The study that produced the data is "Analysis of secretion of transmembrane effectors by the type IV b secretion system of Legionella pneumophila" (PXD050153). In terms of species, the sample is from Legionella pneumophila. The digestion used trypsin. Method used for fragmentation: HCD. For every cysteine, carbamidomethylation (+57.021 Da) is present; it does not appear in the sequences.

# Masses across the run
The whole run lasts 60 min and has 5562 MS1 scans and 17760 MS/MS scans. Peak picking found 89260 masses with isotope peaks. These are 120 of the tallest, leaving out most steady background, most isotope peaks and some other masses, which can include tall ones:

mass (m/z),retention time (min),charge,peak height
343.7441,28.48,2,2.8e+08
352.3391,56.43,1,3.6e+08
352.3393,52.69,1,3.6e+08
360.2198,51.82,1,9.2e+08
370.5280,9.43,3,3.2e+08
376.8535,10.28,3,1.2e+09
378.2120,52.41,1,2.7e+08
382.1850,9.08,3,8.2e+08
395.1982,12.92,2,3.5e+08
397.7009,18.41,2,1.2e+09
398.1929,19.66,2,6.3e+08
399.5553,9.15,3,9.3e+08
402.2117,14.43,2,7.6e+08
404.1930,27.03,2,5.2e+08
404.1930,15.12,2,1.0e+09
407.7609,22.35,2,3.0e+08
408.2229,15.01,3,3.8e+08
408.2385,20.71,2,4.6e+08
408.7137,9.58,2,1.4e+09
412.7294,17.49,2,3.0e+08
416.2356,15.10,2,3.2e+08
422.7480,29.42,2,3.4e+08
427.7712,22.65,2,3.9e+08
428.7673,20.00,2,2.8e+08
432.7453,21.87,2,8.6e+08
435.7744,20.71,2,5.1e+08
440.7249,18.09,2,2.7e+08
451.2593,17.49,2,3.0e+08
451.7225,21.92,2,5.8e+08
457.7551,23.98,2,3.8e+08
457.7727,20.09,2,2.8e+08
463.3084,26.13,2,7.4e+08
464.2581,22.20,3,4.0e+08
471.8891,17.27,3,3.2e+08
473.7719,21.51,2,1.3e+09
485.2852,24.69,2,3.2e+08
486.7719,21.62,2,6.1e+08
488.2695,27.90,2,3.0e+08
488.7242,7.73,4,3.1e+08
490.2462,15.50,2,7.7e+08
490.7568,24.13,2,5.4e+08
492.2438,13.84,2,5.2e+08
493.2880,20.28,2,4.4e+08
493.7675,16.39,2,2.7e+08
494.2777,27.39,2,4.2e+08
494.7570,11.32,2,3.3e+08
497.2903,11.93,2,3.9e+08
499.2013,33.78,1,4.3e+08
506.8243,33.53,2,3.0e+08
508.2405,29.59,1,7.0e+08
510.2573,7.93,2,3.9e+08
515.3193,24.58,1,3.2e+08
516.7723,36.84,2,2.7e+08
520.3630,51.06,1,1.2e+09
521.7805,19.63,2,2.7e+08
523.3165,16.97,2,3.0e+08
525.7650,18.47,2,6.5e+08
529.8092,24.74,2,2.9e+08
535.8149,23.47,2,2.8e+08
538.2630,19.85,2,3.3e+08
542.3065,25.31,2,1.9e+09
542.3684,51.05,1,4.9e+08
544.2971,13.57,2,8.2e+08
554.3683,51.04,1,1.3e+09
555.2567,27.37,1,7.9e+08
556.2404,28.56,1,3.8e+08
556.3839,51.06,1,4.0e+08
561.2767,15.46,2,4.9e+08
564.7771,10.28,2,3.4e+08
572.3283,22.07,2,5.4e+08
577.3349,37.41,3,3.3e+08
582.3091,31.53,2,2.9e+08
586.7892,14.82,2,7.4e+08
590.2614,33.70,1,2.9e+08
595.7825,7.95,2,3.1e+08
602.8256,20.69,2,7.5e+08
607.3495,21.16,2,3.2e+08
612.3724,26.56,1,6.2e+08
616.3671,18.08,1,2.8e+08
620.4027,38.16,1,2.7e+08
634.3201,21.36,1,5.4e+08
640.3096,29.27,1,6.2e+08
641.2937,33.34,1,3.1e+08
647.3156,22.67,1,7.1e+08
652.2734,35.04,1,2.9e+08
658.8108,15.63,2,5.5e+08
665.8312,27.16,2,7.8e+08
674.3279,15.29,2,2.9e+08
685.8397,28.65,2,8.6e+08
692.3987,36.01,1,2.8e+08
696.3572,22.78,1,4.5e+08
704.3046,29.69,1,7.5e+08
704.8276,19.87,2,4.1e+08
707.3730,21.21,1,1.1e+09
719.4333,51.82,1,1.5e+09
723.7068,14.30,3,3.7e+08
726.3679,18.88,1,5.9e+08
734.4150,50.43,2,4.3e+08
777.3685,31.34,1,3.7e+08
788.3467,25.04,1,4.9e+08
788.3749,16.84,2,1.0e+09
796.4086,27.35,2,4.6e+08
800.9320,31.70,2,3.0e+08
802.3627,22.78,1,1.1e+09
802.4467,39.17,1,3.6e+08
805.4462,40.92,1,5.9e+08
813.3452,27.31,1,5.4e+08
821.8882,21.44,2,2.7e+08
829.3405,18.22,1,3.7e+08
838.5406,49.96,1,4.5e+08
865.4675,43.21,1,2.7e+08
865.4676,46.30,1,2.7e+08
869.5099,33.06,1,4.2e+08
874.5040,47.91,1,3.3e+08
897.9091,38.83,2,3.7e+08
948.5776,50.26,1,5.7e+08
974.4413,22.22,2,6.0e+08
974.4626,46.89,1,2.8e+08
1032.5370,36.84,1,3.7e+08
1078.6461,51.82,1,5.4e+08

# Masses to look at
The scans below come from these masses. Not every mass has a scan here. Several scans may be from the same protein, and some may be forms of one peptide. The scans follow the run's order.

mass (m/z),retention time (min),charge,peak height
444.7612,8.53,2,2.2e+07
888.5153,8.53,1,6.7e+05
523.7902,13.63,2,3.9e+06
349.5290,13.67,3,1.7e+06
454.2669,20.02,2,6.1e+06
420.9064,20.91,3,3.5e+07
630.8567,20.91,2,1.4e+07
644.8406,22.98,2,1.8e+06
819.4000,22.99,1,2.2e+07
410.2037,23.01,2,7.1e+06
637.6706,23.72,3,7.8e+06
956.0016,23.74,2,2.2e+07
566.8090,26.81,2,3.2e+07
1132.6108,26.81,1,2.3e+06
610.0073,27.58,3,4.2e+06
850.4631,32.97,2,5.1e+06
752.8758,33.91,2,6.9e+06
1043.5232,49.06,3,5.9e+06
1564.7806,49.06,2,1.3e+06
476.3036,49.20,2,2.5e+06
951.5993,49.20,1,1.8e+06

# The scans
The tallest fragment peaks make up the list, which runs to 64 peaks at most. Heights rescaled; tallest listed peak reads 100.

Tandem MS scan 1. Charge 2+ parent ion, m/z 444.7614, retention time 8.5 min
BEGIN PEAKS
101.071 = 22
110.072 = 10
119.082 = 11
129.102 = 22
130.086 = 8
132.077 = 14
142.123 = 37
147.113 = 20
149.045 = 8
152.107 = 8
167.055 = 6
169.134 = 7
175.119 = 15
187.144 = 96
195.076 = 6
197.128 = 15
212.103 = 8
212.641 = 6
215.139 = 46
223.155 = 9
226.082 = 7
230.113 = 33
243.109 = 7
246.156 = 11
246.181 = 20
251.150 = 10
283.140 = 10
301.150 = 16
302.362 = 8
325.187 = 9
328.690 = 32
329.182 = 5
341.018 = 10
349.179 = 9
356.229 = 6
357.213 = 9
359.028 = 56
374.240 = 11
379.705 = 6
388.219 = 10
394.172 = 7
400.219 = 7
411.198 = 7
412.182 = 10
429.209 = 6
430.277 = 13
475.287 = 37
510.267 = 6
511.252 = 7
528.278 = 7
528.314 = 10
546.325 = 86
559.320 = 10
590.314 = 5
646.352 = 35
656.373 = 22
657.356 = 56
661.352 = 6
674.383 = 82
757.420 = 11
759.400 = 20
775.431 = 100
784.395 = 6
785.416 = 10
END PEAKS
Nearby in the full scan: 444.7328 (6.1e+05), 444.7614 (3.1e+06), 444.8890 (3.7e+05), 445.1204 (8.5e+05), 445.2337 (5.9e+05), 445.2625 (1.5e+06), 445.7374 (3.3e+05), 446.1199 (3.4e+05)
Proposed sequence: ITQATQVK (0.99)
Explained peaks: 101.071 imm(Q) | 129.102 y1-H2O | 130.086 y1-NH3 | 147.113 y1 | 187.144 a2 | 197.128 b2-H2O | 212.103 internal-TQ-H2O | 215.139 b2 | 230.113 internal-TQ | 246.181 y2 | 283.140 internal-TQA-H2O | 301.150 internal-TQA | 325.187 b3-H2O | 328.690 y6-H2O(2+) | 329.182 y6-NH3(2+) | 356.229 y3-H2O | 357.213 y3-NH3 | 374.240 y3 | 379.705 y7-NH3(2+) | 388.219 y7(2+) | 400.219 internal-ATQV | 429.209 internal-QATQ | 475.287 y4 | 528.314 y5-H2O | 546.325 y5 | 656.373 y6-H2O | 657.356 y6-NH3 | 674.383 y6 | 757.420 y7-H2O | 775.431 y7

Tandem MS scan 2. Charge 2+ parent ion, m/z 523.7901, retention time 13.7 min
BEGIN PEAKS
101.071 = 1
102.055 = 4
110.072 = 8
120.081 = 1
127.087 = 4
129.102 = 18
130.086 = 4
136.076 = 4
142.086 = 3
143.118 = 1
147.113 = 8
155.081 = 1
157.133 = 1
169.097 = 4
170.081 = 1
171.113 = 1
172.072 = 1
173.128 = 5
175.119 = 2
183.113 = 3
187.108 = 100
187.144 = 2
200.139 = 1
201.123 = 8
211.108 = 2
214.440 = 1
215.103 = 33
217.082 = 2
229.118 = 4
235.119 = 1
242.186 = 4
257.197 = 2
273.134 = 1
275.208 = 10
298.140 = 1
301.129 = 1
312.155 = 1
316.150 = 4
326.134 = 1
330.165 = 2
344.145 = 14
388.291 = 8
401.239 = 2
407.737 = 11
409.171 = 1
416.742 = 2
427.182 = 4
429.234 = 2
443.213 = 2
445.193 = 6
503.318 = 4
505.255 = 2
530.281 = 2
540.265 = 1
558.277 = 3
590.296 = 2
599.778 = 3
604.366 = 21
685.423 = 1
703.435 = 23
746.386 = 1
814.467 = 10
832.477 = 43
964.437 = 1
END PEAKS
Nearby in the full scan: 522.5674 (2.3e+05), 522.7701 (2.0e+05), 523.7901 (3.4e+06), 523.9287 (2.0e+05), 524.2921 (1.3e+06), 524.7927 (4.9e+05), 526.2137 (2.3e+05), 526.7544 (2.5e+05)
Proposed sequence: DVEVTDIKK (0.99)
Explained peaks: 102.055 imm(E) | 129.102 y1-H2O | 130.086 y1-NH3 | 147.113 y1 | 173.128 internal-VT-CO | 183.113 internal-VT-H2O | 187.108 a2 | 201.123 internal-VT | 211.108 internal-VE-H2O | 215.103 b2 | 217.082 internal-TD | 229.118 internal-VE | 242.186 internal-IK | 257.197 y2-H2O | 275.208 y2 | 312.155 internal-EVT-H2O | 316.150 a3 | 326.134 b3-H2O | 330.165 internal-EVT | 344.145 b3 | 388.291 y3 | 407.737 y7-H2O(2+) | 416.742 y7(2+) | 429.234 internal-VEVT | 443.213 b4 | 445.193 internal-EVTD | 503.318 y4 | 604.366 y5 | 685.423 y6-H2O | 703.435 y6 | 814.467 y7-H2O | 832.477 y7

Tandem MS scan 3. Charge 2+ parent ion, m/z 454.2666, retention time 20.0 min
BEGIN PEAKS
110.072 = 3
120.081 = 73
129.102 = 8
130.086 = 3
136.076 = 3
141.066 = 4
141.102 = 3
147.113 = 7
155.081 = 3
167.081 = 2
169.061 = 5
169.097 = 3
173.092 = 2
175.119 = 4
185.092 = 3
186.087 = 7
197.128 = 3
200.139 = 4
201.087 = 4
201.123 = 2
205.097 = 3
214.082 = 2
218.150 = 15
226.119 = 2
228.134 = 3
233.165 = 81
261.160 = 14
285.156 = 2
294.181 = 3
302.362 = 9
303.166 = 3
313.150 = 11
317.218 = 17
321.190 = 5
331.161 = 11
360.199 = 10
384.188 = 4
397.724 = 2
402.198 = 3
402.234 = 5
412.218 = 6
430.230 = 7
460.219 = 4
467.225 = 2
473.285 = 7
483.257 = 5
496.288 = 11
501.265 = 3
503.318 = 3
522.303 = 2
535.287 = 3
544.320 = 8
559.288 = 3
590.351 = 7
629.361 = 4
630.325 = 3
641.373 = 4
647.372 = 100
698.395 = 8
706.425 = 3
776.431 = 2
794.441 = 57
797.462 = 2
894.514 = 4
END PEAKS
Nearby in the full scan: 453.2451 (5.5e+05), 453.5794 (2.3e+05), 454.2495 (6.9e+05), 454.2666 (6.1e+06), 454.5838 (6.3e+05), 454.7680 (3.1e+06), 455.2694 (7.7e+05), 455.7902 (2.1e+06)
Proposed sequence: IFGSSVVAK (0.99)
Explained peaks: 120.081 imm(F) | 129.102 y1-H2O | 130.086 y1-NH3 | 147.113 y1 | 200.139 y2-H2O | 201.123 y2-NH3 | 205.097 internal-FG | 218.150 y2 | 233.165 a2 | 261.160 b2 | 317.218 y3 | 331.161 internal-GSSV | 397.724 y8(2+) | 503.318 y5 | 590.351 y6 | 629.361 y7-H2O | 647.372 y7 | 776.431 y8-H2O | 794.441 y8

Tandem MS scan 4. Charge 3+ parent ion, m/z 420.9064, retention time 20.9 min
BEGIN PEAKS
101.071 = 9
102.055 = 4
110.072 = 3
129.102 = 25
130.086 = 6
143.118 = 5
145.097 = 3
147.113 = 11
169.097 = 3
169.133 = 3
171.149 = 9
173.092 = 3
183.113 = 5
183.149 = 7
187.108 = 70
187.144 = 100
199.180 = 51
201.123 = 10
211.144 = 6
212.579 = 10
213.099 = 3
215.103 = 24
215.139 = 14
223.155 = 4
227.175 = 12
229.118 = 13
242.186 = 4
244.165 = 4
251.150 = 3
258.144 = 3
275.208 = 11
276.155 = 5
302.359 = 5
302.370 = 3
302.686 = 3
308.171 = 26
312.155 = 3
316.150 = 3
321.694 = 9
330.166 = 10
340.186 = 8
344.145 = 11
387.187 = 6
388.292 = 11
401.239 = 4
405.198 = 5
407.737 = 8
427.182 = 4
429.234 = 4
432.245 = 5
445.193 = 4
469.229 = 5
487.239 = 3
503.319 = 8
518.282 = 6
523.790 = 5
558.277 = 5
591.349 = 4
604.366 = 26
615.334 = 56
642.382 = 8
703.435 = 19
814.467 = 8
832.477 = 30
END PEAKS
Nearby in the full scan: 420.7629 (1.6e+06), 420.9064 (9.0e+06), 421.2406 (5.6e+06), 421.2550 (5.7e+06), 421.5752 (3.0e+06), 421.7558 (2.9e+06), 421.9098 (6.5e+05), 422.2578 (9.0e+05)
Relative to scan 2, the neutral mass is about 214.13 Da heavier. Shared peaks include that scan's y1, y2, y3, y4, y5, y6 and y7. Shifted by that mass: scan 2's b2 to 429.234 (b4 here), b3 to 558.277 (b5 here).
Proposed sequence: TLDVEVTDIKK (0.99)
Explained peaks: 102.055 imm(E) | 129.102 y1-H2O | 130.086 y1-NH3 | 147.113 y1 | 187.144 a2 | 215.139 b2 | 275.208 y2 | 302.686 y5(2+) | 312.155 b3-H2O | 316.150 internal-VTD | 330.166 b3 | 344.145 internal-DVE | 388.292 y3 | 401.239 a4 | 407.737 y7-H2O(2+) | 429.234 b4 | 445.193 internal-EVTD | 503.319 y4 | 523.790 y9(2+) | 558.277 b5 | 604.366 y5 | 703.435 y6 | 814.467 y7-H2O | 832.477 y7

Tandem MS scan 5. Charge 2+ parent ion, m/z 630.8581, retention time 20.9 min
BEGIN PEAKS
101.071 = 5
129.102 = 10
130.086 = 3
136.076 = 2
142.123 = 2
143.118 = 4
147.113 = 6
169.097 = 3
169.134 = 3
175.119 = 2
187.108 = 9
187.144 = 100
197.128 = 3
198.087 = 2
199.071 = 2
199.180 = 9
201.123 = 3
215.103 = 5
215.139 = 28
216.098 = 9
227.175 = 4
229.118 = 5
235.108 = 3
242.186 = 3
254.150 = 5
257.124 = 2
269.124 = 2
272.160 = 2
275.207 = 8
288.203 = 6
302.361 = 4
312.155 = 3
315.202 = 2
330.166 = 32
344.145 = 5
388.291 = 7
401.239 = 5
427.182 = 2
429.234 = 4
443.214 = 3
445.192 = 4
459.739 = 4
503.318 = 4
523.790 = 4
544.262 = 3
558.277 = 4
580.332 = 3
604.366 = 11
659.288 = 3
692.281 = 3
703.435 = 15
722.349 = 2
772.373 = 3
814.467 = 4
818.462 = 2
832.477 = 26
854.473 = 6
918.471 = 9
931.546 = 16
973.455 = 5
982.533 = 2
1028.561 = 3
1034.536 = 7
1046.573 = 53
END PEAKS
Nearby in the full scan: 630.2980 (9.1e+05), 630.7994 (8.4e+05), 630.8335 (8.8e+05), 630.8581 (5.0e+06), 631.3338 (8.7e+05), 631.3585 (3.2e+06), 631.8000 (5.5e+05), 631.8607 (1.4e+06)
Same neutral mass as scan 4, at another charge and at about the same time. Shared peaks include scan 4's y1, y2, y3, y4, y5, y6, y7 and y9(2+).
Proposed sequence: TLDVEVTDIKK (0.99)
Explained peaks: 129.102 y1-H2O | 130.086 y1-NH3 | 147.113 y1 | 187.108 internal-DV-CO | 187.144 a2 | 197.128 b2-H2O | 201.123 internal-VT | 215.103 internal-DV | 215.139 b2 | 229.118 internal-LD | 242.186 internal-IK | 275.207 y2 | 312.155 b3-H2O | 330.166 b3 | 344.145 internal-DVE | 388.291 y3 | 401.239 a4 | 429.234 b4 | 443.214 internal-DVEV | 445.192 internal-EVTD | 503.318 y4 | 523.790 y9(2+) | 558.277 b5 | 580.332 y10(2+) | 604.366 y5 | 703.435 y6 | 814.467 y7-H2O | 832.477 y7 | 931.546 y8 | 1028.561 y9-H2O | 1046.573 y9

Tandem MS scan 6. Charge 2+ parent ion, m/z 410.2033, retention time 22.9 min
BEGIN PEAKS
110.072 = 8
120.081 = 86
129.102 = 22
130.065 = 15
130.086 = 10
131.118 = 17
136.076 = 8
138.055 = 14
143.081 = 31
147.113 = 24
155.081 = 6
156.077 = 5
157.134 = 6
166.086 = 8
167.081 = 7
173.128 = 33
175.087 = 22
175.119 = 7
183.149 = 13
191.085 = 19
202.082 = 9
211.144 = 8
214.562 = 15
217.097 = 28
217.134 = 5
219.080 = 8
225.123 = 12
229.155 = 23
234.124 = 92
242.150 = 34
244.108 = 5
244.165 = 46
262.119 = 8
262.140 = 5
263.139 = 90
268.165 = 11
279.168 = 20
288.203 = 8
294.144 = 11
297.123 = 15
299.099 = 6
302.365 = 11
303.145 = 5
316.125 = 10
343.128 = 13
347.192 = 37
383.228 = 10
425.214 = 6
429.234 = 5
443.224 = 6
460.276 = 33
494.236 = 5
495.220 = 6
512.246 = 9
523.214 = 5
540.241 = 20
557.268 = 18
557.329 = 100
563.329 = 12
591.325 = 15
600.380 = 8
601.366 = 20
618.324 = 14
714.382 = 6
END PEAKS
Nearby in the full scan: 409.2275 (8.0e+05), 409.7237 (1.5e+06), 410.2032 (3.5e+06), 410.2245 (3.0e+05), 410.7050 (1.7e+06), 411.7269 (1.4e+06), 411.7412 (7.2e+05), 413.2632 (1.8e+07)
Proposed sequence: LQSNNPF (0.95)
Explained peaks: 120.081 imm(F) | 166.086 y1 | 225.123 b2-NH3 | 242.150 b2 | 263.139 y2 | 316.125 internal-SNN | 425.214 b4-H2O | 443.224 b4 | 540.241 b5-NH3 | 557.268 b5

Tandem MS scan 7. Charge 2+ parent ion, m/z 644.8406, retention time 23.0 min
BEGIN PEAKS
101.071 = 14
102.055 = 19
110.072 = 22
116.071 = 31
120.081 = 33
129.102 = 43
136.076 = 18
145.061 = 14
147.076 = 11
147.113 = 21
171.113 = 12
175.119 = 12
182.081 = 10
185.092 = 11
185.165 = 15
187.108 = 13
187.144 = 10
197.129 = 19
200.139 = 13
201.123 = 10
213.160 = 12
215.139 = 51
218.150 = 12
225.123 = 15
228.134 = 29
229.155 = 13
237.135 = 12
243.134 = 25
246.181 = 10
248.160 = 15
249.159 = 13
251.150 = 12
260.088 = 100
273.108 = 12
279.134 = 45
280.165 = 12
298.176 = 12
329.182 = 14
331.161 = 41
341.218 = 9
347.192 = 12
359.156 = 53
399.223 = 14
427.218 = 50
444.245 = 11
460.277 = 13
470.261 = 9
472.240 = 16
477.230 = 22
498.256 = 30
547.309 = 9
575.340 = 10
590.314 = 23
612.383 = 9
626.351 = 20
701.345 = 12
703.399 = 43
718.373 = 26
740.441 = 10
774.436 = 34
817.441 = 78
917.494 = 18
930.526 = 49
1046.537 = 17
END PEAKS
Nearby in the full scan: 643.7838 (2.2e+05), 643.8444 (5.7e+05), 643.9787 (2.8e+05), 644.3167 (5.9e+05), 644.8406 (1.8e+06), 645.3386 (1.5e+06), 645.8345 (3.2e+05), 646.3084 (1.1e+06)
Proposed sequence: SGDVIVQINDTK (0.99)
Explained peaks: 101.071 imm(Q) | 129.102 y1-H2O | 145.061 b2 | 147.113 y1 | 248.160 y2 | 260.088 b3 | 331.161 a4 | 341.218 internal-IVQ | 359.156 b4 | 444.245 a5 | 472.240 b5 | 477.230 y4 | 590.314 y5 | 701.345 y6-NH3 | 718.373 y6 | 817.441 y7 | 930.526 y8

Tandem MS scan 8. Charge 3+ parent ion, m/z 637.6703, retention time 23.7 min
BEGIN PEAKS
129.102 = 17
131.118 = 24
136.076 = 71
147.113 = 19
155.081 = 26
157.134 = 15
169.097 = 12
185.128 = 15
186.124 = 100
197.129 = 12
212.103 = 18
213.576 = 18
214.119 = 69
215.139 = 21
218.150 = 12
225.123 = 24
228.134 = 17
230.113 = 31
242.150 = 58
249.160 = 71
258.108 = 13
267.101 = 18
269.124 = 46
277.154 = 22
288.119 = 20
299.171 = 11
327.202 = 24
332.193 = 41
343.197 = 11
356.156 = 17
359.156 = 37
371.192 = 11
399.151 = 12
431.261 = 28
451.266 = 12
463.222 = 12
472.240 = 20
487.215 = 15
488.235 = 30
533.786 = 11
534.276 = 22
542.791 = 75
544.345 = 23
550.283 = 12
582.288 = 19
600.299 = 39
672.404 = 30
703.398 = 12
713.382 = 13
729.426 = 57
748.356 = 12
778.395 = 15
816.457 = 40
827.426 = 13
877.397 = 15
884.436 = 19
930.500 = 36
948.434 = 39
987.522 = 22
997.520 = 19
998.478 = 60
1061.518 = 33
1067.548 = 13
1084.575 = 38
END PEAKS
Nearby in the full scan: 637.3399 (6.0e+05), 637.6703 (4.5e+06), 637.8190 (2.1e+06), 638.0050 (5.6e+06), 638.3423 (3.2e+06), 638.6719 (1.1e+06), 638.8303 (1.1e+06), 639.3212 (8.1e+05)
Proposed sequence: IQTDAAINPGNSGGALVNAK (0.99)
Explained peaks: 129.102 y1-H2O | 147.113 y1 | 218.150 y2 | 225.123 b2-NH3 | 242.150 b2 | 258.108 internal-DAA | 269.124 internal-NPG | 288.119 internal-TDA | 299.171 internal-AIN | 327.202 internal-LVN | 332.193 y3 | 343.197 b3 | 356.156 internal-PGNS | 359.156 internal-TDAA | 371.192 internal-DAAI | 431.261 y4 | 533.786 y12-H2O(2+) | 534.276 y12-NH3(2+) | 542.791 y12(2+) | 544.345 y5 | 582.288 b6-H2O | 600.299 b6 | 672.404 y7 | 713.382 b7 | 729.426 y8 | 816.457 y9 | 827.426 b8 | 930.500 y10 | 987.522 y11 | 1067.548 y12-NH3 | 1084.575 y12

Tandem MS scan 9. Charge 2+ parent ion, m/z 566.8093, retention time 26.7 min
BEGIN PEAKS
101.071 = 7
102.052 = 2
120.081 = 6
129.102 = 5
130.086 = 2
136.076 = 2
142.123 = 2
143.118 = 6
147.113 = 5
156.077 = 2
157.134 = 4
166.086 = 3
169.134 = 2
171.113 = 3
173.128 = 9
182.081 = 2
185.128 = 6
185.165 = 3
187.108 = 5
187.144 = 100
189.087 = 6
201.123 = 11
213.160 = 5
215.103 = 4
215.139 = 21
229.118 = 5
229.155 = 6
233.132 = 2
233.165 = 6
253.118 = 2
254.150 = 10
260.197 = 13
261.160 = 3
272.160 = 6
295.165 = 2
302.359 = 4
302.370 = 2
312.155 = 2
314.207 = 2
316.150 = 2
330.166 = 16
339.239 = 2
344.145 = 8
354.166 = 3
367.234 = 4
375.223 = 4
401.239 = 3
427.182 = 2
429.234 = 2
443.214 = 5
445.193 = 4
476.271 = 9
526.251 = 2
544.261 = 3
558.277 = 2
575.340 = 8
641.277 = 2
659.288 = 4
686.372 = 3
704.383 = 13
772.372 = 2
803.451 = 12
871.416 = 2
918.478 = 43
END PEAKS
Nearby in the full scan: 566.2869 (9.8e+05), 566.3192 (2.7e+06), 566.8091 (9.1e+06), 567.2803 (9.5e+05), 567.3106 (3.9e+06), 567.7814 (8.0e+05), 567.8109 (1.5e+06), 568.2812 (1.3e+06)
Relative to scan 4, this peptide measures about 128.09 Da lighter. Recurring here: that scan's b2, b3, b4, b5 and y1. Moved by the same mass: scan 4's y3 to 260.197 (y2 here), y4 to 375.223 (y3 here), y5 to 476.271 (y4 here), y6 to 575.340 (y5 here), y7 to 704.383 (y6 here).
Proposed sequence: TLDVEVTDIK (0.99)
Explained peaks: 129.102 y1-H2O | 130.086 y1-NH3 | 147.113 y1 | 173.128 internal-VT-CO | 187.108 internal-DV-CO | 187.144 a2 | 201.123 internal-VT | 215.103 internal-DV | 215.139 b2 | 229.118 internal-LD | 260.197 y2 | 312.155 b3-H2O | 316.150 internal-VTD | 330.166 b3 | 344.145 internal-DVE | 375.223 y3 | 401.239 a4 | 429.234 b4 | 443.214 internal-DVEV | 445.193 internal-EVTD | 476.271 y4 | 558.277 b5 | 575.340 y5 | 686.372 y6-H2O | 704.383 y6 | 803.451 y7 | 918.478 y8

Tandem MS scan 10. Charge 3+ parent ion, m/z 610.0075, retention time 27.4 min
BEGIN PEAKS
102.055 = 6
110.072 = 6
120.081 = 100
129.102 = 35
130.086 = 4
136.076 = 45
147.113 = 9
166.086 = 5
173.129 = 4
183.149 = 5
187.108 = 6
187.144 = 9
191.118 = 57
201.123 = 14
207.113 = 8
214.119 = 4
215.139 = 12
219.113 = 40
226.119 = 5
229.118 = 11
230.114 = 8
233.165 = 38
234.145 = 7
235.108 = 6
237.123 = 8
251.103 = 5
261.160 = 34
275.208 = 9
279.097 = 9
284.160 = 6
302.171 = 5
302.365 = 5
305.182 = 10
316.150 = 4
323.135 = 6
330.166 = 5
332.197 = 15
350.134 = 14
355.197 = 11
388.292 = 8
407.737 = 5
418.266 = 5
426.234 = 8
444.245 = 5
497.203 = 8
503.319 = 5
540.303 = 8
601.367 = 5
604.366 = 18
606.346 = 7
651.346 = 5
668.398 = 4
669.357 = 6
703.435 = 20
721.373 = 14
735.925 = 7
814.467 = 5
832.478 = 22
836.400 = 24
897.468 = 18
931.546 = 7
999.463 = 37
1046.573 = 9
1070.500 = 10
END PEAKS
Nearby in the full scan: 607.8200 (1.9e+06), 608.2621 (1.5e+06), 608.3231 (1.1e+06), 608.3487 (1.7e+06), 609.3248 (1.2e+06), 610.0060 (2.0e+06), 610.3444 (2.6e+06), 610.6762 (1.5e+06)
Relative to scan 5, this peptide measures about 567.30 Da heavier. Shared peaks include that scan's y2, y3, y4, y5, y6, y7, y8 and y9. Shifted by that mass: scan 5's b3 to 897.468 (b8 here).
Proposed sequence: DNKPLTLDVEVTDIKK (0.99)
Explained peaks: 102.055 imm(E) | 129.102 y1-H2O | 130.086 y1-NH3 | 147.113 y1 | 219.113 b4-H2O(2+) | 275.208 y2 | 316.150 internal-VTD | 330.166 internal-TLD | 388.292 y3 | 407.737 y7-H2O(2+) | 503.319 y4 | 540.303 internal-PLTLD | 604.366 y5 | 651.346 b6-H2O | 669.357 b6 | 703.435 y6 | 735.925 y13(2+) | 814.467 y7-H2O | 832.478 y7 | 897.468 b8 | 931.546 y8 | 1046.573 y9

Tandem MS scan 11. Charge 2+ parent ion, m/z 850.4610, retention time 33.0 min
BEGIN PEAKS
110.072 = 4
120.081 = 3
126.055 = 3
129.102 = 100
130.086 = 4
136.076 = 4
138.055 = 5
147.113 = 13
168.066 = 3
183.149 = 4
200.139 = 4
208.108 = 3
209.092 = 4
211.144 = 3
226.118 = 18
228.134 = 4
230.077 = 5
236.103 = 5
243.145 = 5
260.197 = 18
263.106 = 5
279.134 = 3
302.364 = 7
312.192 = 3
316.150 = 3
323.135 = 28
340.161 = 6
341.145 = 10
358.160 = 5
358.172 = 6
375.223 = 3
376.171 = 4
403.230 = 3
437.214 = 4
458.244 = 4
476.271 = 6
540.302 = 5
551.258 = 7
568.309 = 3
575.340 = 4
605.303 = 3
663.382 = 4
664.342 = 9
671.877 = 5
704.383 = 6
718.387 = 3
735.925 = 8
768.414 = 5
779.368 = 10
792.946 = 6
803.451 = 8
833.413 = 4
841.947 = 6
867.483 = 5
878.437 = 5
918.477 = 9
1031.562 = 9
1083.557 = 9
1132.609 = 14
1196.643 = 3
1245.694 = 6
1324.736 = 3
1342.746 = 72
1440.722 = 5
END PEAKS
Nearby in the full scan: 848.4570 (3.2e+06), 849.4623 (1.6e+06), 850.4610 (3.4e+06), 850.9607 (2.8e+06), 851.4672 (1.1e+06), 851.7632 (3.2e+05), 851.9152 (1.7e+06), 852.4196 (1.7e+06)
Relative to scan 10, the neutral mass is about 128.09 Da lighter. Shared peaks include scan 10's y1. Moved by the same mass: that scan's y3 to 260.197 (y2 here), y4 to 375.223 (y3 here), y5 to 476.271 (y4 here), y6 to 575.340 (y5 here), y7 to 704.383 (y6 here).
Proposed sequence: DNKPLTLDVEVTDIK (0.99)
Explained peaks: 129.102 y1-H2O | 130.086 y1-NH3 | 147.113 y1 | 183.149 internal-PL-CO | 211.144 internal-PL | 230.077 b2 | 243.145 internal-NK | 260.197 y2 | 312.192 internal-PLT | 316.150 internal-VTD | 340.161 b3-H2O | 341.145 b3-NH3 | 358.172 b3 | 375.223 y3 | 437.214 b4-H2O | 476.271 y4 | 540.302 internal-PLTLD | 568.309 b5 | 575.340 y5 | 671.877 y12(2+) | 704.383 y6 | 735.925 y13(2+) | 792.946 y14(2+) | 803.451 y7 | 841.947 precursor-NH3(2+) | 918.477 y8 | 1031.562 y9 | 1132.609 y10 | 1245.694 y11 | 1324.736 y12-H2O | 1342.746 y12 | 1440.722 b13

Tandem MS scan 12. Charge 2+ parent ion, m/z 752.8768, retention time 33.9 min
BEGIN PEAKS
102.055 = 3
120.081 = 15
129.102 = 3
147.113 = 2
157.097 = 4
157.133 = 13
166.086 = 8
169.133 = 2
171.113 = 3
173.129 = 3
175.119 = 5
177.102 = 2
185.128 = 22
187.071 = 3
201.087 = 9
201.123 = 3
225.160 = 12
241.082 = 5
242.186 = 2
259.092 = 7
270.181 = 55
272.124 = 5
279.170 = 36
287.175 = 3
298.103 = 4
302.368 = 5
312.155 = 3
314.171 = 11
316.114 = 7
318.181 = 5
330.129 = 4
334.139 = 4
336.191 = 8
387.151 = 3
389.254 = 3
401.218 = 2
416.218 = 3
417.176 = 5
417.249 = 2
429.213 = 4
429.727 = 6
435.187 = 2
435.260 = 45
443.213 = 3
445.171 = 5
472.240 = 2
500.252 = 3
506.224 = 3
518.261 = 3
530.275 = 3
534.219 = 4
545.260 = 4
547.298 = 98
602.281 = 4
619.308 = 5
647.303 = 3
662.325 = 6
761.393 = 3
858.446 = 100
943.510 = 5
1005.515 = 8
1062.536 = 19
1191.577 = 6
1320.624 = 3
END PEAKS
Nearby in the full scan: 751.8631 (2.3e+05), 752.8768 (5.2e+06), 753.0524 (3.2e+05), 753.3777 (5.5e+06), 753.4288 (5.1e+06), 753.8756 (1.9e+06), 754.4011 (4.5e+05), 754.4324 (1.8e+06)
Proposed sequence: LAEEGFPVDPQFR (0.99)
Explained peaks: 102.055 imm(E) | 120.081 imm(F) | 157.133 a2 | 175.119 y1 | 185.128 b2 | 187.071 internal-EG | 201.087 internal-AE | 241.082 internal-EE-H2O | 259.092 internal-EE | 298.103 internal-EEG-H2O | 312.155 internal-PVD | 314.171 b3 | 316.114 internal-EEG | 330.129 internal-AEE | 334.139 internal-EGF | 387.151 internal-AEEG | 401.218 internal-GFPV | 429.727 y7(2+) | 443.213 b4 | 530.275 y4-NH3 | 547.298 y4 | 619.308 a6 | 647.303 b6 | 662.325 y5 | 761.393 y6 | 858.446 y7 | 1005.515 y8 | 1062.536 y9 | 1191.577 y10 | 1320.624 y11

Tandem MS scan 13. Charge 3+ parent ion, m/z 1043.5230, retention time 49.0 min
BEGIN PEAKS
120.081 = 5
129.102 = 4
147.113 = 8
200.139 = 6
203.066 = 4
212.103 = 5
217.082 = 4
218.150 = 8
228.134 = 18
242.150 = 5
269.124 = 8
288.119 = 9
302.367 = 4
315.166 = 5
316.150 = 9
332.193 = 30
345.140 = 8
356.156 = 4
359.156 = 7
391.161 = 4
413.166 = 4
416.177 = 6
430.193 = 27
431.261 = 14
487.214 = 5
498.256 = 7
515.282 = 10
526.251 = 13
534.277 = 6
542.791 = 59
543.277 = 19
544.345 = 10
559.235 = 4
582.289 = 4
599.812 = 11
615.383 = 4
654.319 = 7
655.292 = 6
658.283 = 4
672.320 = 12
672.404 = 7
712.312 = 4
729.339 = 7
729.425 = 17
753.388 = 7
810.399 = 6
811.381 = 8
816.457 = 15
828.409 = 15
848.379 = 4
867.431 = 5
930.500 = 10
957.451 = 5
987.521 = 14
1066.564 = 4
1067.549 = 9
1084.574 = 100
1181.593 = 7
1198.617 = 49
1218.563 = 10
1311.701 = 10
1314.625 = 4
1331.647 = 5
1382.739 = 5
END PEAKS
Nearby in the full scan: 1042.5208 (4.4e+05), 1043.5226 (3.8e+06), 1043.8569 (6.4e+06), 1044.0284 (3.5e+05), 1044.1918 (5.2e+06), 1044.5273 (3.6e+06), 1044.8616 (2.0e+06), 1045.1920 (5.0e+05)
Compared with scan 8, the neutral mass is about 1217.56 Da heavier. Recurring here: that scan's y5, y7, y8, y9, y10, y11, y12 and y12(2+).
Proposed sequence: SDLNIEGVENFIQTDAAINPGNSGGALVNAK (0.99)
Explained peaks: 120.081 imm(F) | 129.102 y1-H2O | 147.113 y1 | 200.139 y2-H2O | 203.066 b2 | 212.103 internal-NP | 217.082 internal-TD | 218.150 y2 | 228.134 internal-LN | 242.150 internal-IQ | 269.124 internal-NPG | 288.119 internal-TDA | 315.166 y3-NH3 | 316.150 b3 | 332.193 y3 | 345.140 internal-QTD | 356.156 internal-PGNS | 359.156 internal-TDAA | 391.161 internal-ENF | 413.166 b4-NH3 | 416.177 internal-QTDA | 430.193 b4 | 431.261 y4 | 515.282 a5 | 526.251 b5-NH3 | 534.277 y12-NH3(2+) | 542.791 y12(2+) | 543.277 b5 | 544.345 y5 | 599.812 y13(2+) | 615.383 y6 | 655.292 b6-NH3 | 672.320 b6 | 672.404 y7 | 712.312 b7-NH3 | 729.339 b7 | 729.425 y8 | 810.399 b8-H2O | 811.381 b8-NH3 | 816.457 y9 | 828.409 b8 | 930.500 y10 | 957.451 b9 | 987.521 y11 | 1066.564 y12-H2O | 1067.549 y12-NH3 | 1084.574 y12 | 1181.593 y13-NH3 | 1198.617 y13 | 1218.563 b11 | 1311.701 y14 | 1314.625 b12-NH3 | 1331.647 b12 | 1382.739 y15

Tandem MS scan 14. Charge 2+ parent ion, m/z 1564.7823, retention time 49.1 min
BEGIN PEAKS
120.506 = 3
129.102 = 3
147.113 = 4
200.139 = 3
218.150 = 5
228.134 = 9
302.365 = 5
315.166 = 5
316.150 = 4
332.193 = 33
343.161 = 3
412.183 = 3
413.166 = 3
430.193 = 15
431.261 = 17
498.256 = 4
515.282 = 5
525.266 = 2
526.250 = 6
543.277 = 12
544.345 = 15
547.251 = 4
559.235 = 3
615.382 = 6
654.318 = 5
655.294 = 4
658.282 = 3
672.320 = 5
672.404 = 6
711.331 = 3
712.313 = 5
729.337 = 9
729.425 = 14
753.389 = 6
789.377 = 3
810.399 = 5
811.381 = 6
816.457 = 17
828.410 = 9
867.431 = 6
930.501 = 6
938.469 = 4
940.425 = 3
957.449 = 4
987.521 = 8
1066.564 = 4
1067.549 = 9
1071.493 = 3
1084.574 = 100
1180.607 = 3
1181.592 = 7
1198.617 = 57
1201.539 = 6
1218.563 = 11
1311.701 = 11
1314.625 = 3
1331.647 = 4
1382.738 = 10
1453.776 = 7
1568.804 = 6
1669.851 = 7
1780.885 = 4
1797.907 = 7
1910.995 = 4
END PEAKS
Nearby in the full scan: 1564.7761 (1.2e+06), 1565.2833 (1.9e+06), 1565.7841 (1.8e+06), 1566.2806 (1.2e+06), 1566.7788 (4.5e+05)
Same neutral mass as scan 13, at another charge and at about the same time. The peaks in common include scan 13's y8, y9, y10, y11, y12, y13, y14 and y15.
Proposed sequence: SDLNIEGVENFIQTDAAINPGNSGGALVNAK (0.99)
Explained peaks: 129.102 y1-H2O | 147.113 y1 | 200.139 y2-H2O | 218.150 y2 | 228.134 internal-LN | 315.166 y3-NH3 | 316.150 b3 | 332.193 y3 | 343.161 internal-DLN | 412.183 b4-H2O | 413.166 b4-NH3 | 430.193 b4 | 431.261 y4 | 515.282 a5 | 525.266 b5-H2O | 526.250 b5-NH3 | 543.277 b5 | 544.345 y5 | 615.382 y6 | 655.294 b6-NH3 | 672.320 b6 | 672.404 y7 | 711.331 b7-H2O | 712.313 b7-NH3 | 729.337 b7 | 729.425 y8 | 810.399 b8-H2O | 811.381 b8-NH3 | 816.457 y9 | 828.410 b8 | 930.501 y10 | 940.425 b9-NH3 | 957.449 b9 | 987.521 y11 | 1066.564 y12-H2O | 1067.549 y12-NH3 | 1071.493 b10 | 1084.574 y12 | 1180.607 y13-H2O | 1181.592 y13-NH3 | 1198.617 y13 | 1201.539 b11-NH3 | 1218.563 b11 | 1311.701 y14 | 1314.625 b12-NH3 | 1331.647 b12 | 1382.738 y15 | 1453.776 y16 | 1568.804 y17 | 1669.851 y18 | 1780.885 y19-NH3 | 1797.907 y19 | 1910.995 y20

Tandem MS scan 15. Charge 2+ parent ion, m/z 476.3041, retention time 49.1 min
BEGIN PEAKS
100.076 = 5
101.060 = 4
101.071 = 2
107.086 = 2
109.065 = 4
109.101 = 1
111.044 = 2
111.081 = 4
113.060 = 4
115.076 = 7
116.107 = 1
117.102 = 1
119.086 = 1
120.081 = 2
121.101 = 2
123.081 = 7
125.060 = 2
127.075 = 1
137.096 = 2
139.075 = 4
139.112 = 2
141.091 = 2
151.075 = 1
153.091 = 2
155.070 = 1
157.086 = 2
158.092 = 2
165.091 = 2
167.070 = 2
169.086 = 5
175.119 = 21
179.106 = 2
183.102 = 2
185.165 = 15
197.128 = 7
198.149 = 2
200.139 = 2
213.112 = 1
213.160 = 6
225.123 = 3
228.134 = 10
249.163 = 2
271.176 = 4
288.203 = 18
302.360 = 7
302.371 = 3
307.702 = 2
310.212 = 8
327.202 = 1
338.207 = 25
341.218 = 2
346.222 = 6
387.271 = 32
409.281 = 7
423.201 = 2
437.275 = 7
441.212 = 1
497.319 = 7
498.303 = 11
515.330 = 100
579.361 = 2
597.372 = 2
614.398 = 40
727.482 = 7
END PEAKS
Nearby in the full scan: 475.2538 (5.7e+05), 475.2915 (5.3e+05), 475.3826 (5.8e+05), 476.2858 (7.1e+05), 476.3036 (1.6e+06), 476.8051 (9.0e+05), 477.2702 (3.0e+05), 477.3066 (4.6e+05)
Proposed sequence: [Gln->pyro-Glu]-QLLVQVLR (0.99)
Explained peaks: 101.071 imm(Q) | 158.092 y1-NH3 | 175.119 y1 | 185.165 internal-LV-CO | 197.128 a2 | 200.139 internal-VQ-CO | 213.160 internal-LV | 225.123 b2 | 228.134 internal-VQ | 271.176 y2-NH3 | 288.203 y2 | 307.702 y5(2+) | 310.212 a3 | 327.202 internal-VQV | 338.207 b3 | 341.218 internal-LVQ | 387.271 y3 | 409.281 a4 | 437.275 b4 | 497.319 y4-H2O | 498.303 y4-NH3 | 515.330 y4 | 597.372 y5-NH3 | 614.398 y5 | 727.482 y6

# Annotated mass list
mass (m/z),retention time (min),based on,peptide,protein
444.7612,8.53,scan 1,ITQATQVK,Do family serine endopeptidase (A0AAN5PFR8)
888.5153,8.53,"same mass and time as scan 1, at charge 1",ITQATQVK,Do family serine endopeptidase (A0AAN5PFR8)
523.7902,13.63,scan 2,DVEVTDIKK,Do family serine endopeptidase (A0AAN5PFR8)
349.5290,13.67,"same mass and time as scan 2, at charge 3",DVEVTDIKK,Do family serine endopeptidase (A0AAN5PFR8)
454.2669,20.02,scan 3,IFGSSVVAK,ggt
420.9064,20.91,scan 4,TLDVEVTDIKK,Do family serine endopeptidase (A0AAN5PFR8)
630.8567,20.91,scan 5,TLDVEVTDIKK,Do family serine endopeptidase (A0AAN5PFR8)
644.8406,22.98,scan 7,SGDVIVQINDTK,Do family serine endopeptidase (A0AAN5PFR8)
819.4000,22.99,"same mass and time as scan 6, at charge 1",LQSNNPF,Do family serine endopeptidase (A0AAN5PFR8)
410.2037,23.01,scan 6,LQSNNPF,Do family serine endopeptidase (A0AAN5PFR8)
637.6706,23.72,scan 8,IQTDAAINPGNSGGALVNAK,Do family serine endopeptidase (A0AAN5PFR8)
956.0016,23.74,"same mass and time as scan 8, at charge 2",IQTDAAINPGNSGGALVNAK,Do family serine endopeptidase (A0AAN5PFR8)
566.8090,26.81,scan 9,TLDVEVTDIK,Do family serine endopeptidase (A0AAN5PFR8)
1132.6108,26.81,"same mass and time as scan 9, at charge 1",TLDVEVTDIK,Do family serine endopeptidase (A0AAN5PFR8)
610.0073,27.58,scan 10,DNKPLTLDVEVTDIKK,Do family serine endopeptidase (A0AAN5PFR8)
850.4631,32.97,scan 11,DNKPLTLDVEVTDIK,Do family serine endopeptidase (A0AAN5PFR8)
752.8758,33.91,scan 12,LAEEGFPVDPQFR,ggt
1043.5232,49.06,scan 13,SDLNIEGVENFIQTDAAINPGNSGGALVNAK,Do family serine endopeptidase (A0AAN5PFR8)
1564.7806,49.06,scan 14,SDLNIEGVENFIQTDAAINPGNSGGALVNAK,Do family serine endopeptidase (A0AAN5PFR8)
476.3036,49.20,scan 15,[Gln->pyro-Glu]-QLLVQVLR,Do family serine endopeptidase (A0AAN5PFR8)
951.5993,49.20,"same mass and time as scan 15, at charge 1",[Gln->pyro-Glu]-QLLVQVLR,Do family serine endopeptidase (A0AAN5PFR8)

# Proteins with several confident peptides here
- Scans 1, 2, 4, 5, 6, 7, 8, 9, 10, 11, 13, 14 and 15: 11 peptides of Do family serine endopeptidase (JBJ86_02010, A0AAN5PFR8). These scans cover residues 198-228, 317-336, 355-370, 375-381 and 449-456 of its 466 residues.
- Scans 3 and 12: 2 peptides of Glutathione hydrolase proenzyme (ggt, A0A2S6F626). These scans cover residues 161-173 and 396-404 of its 574 residues.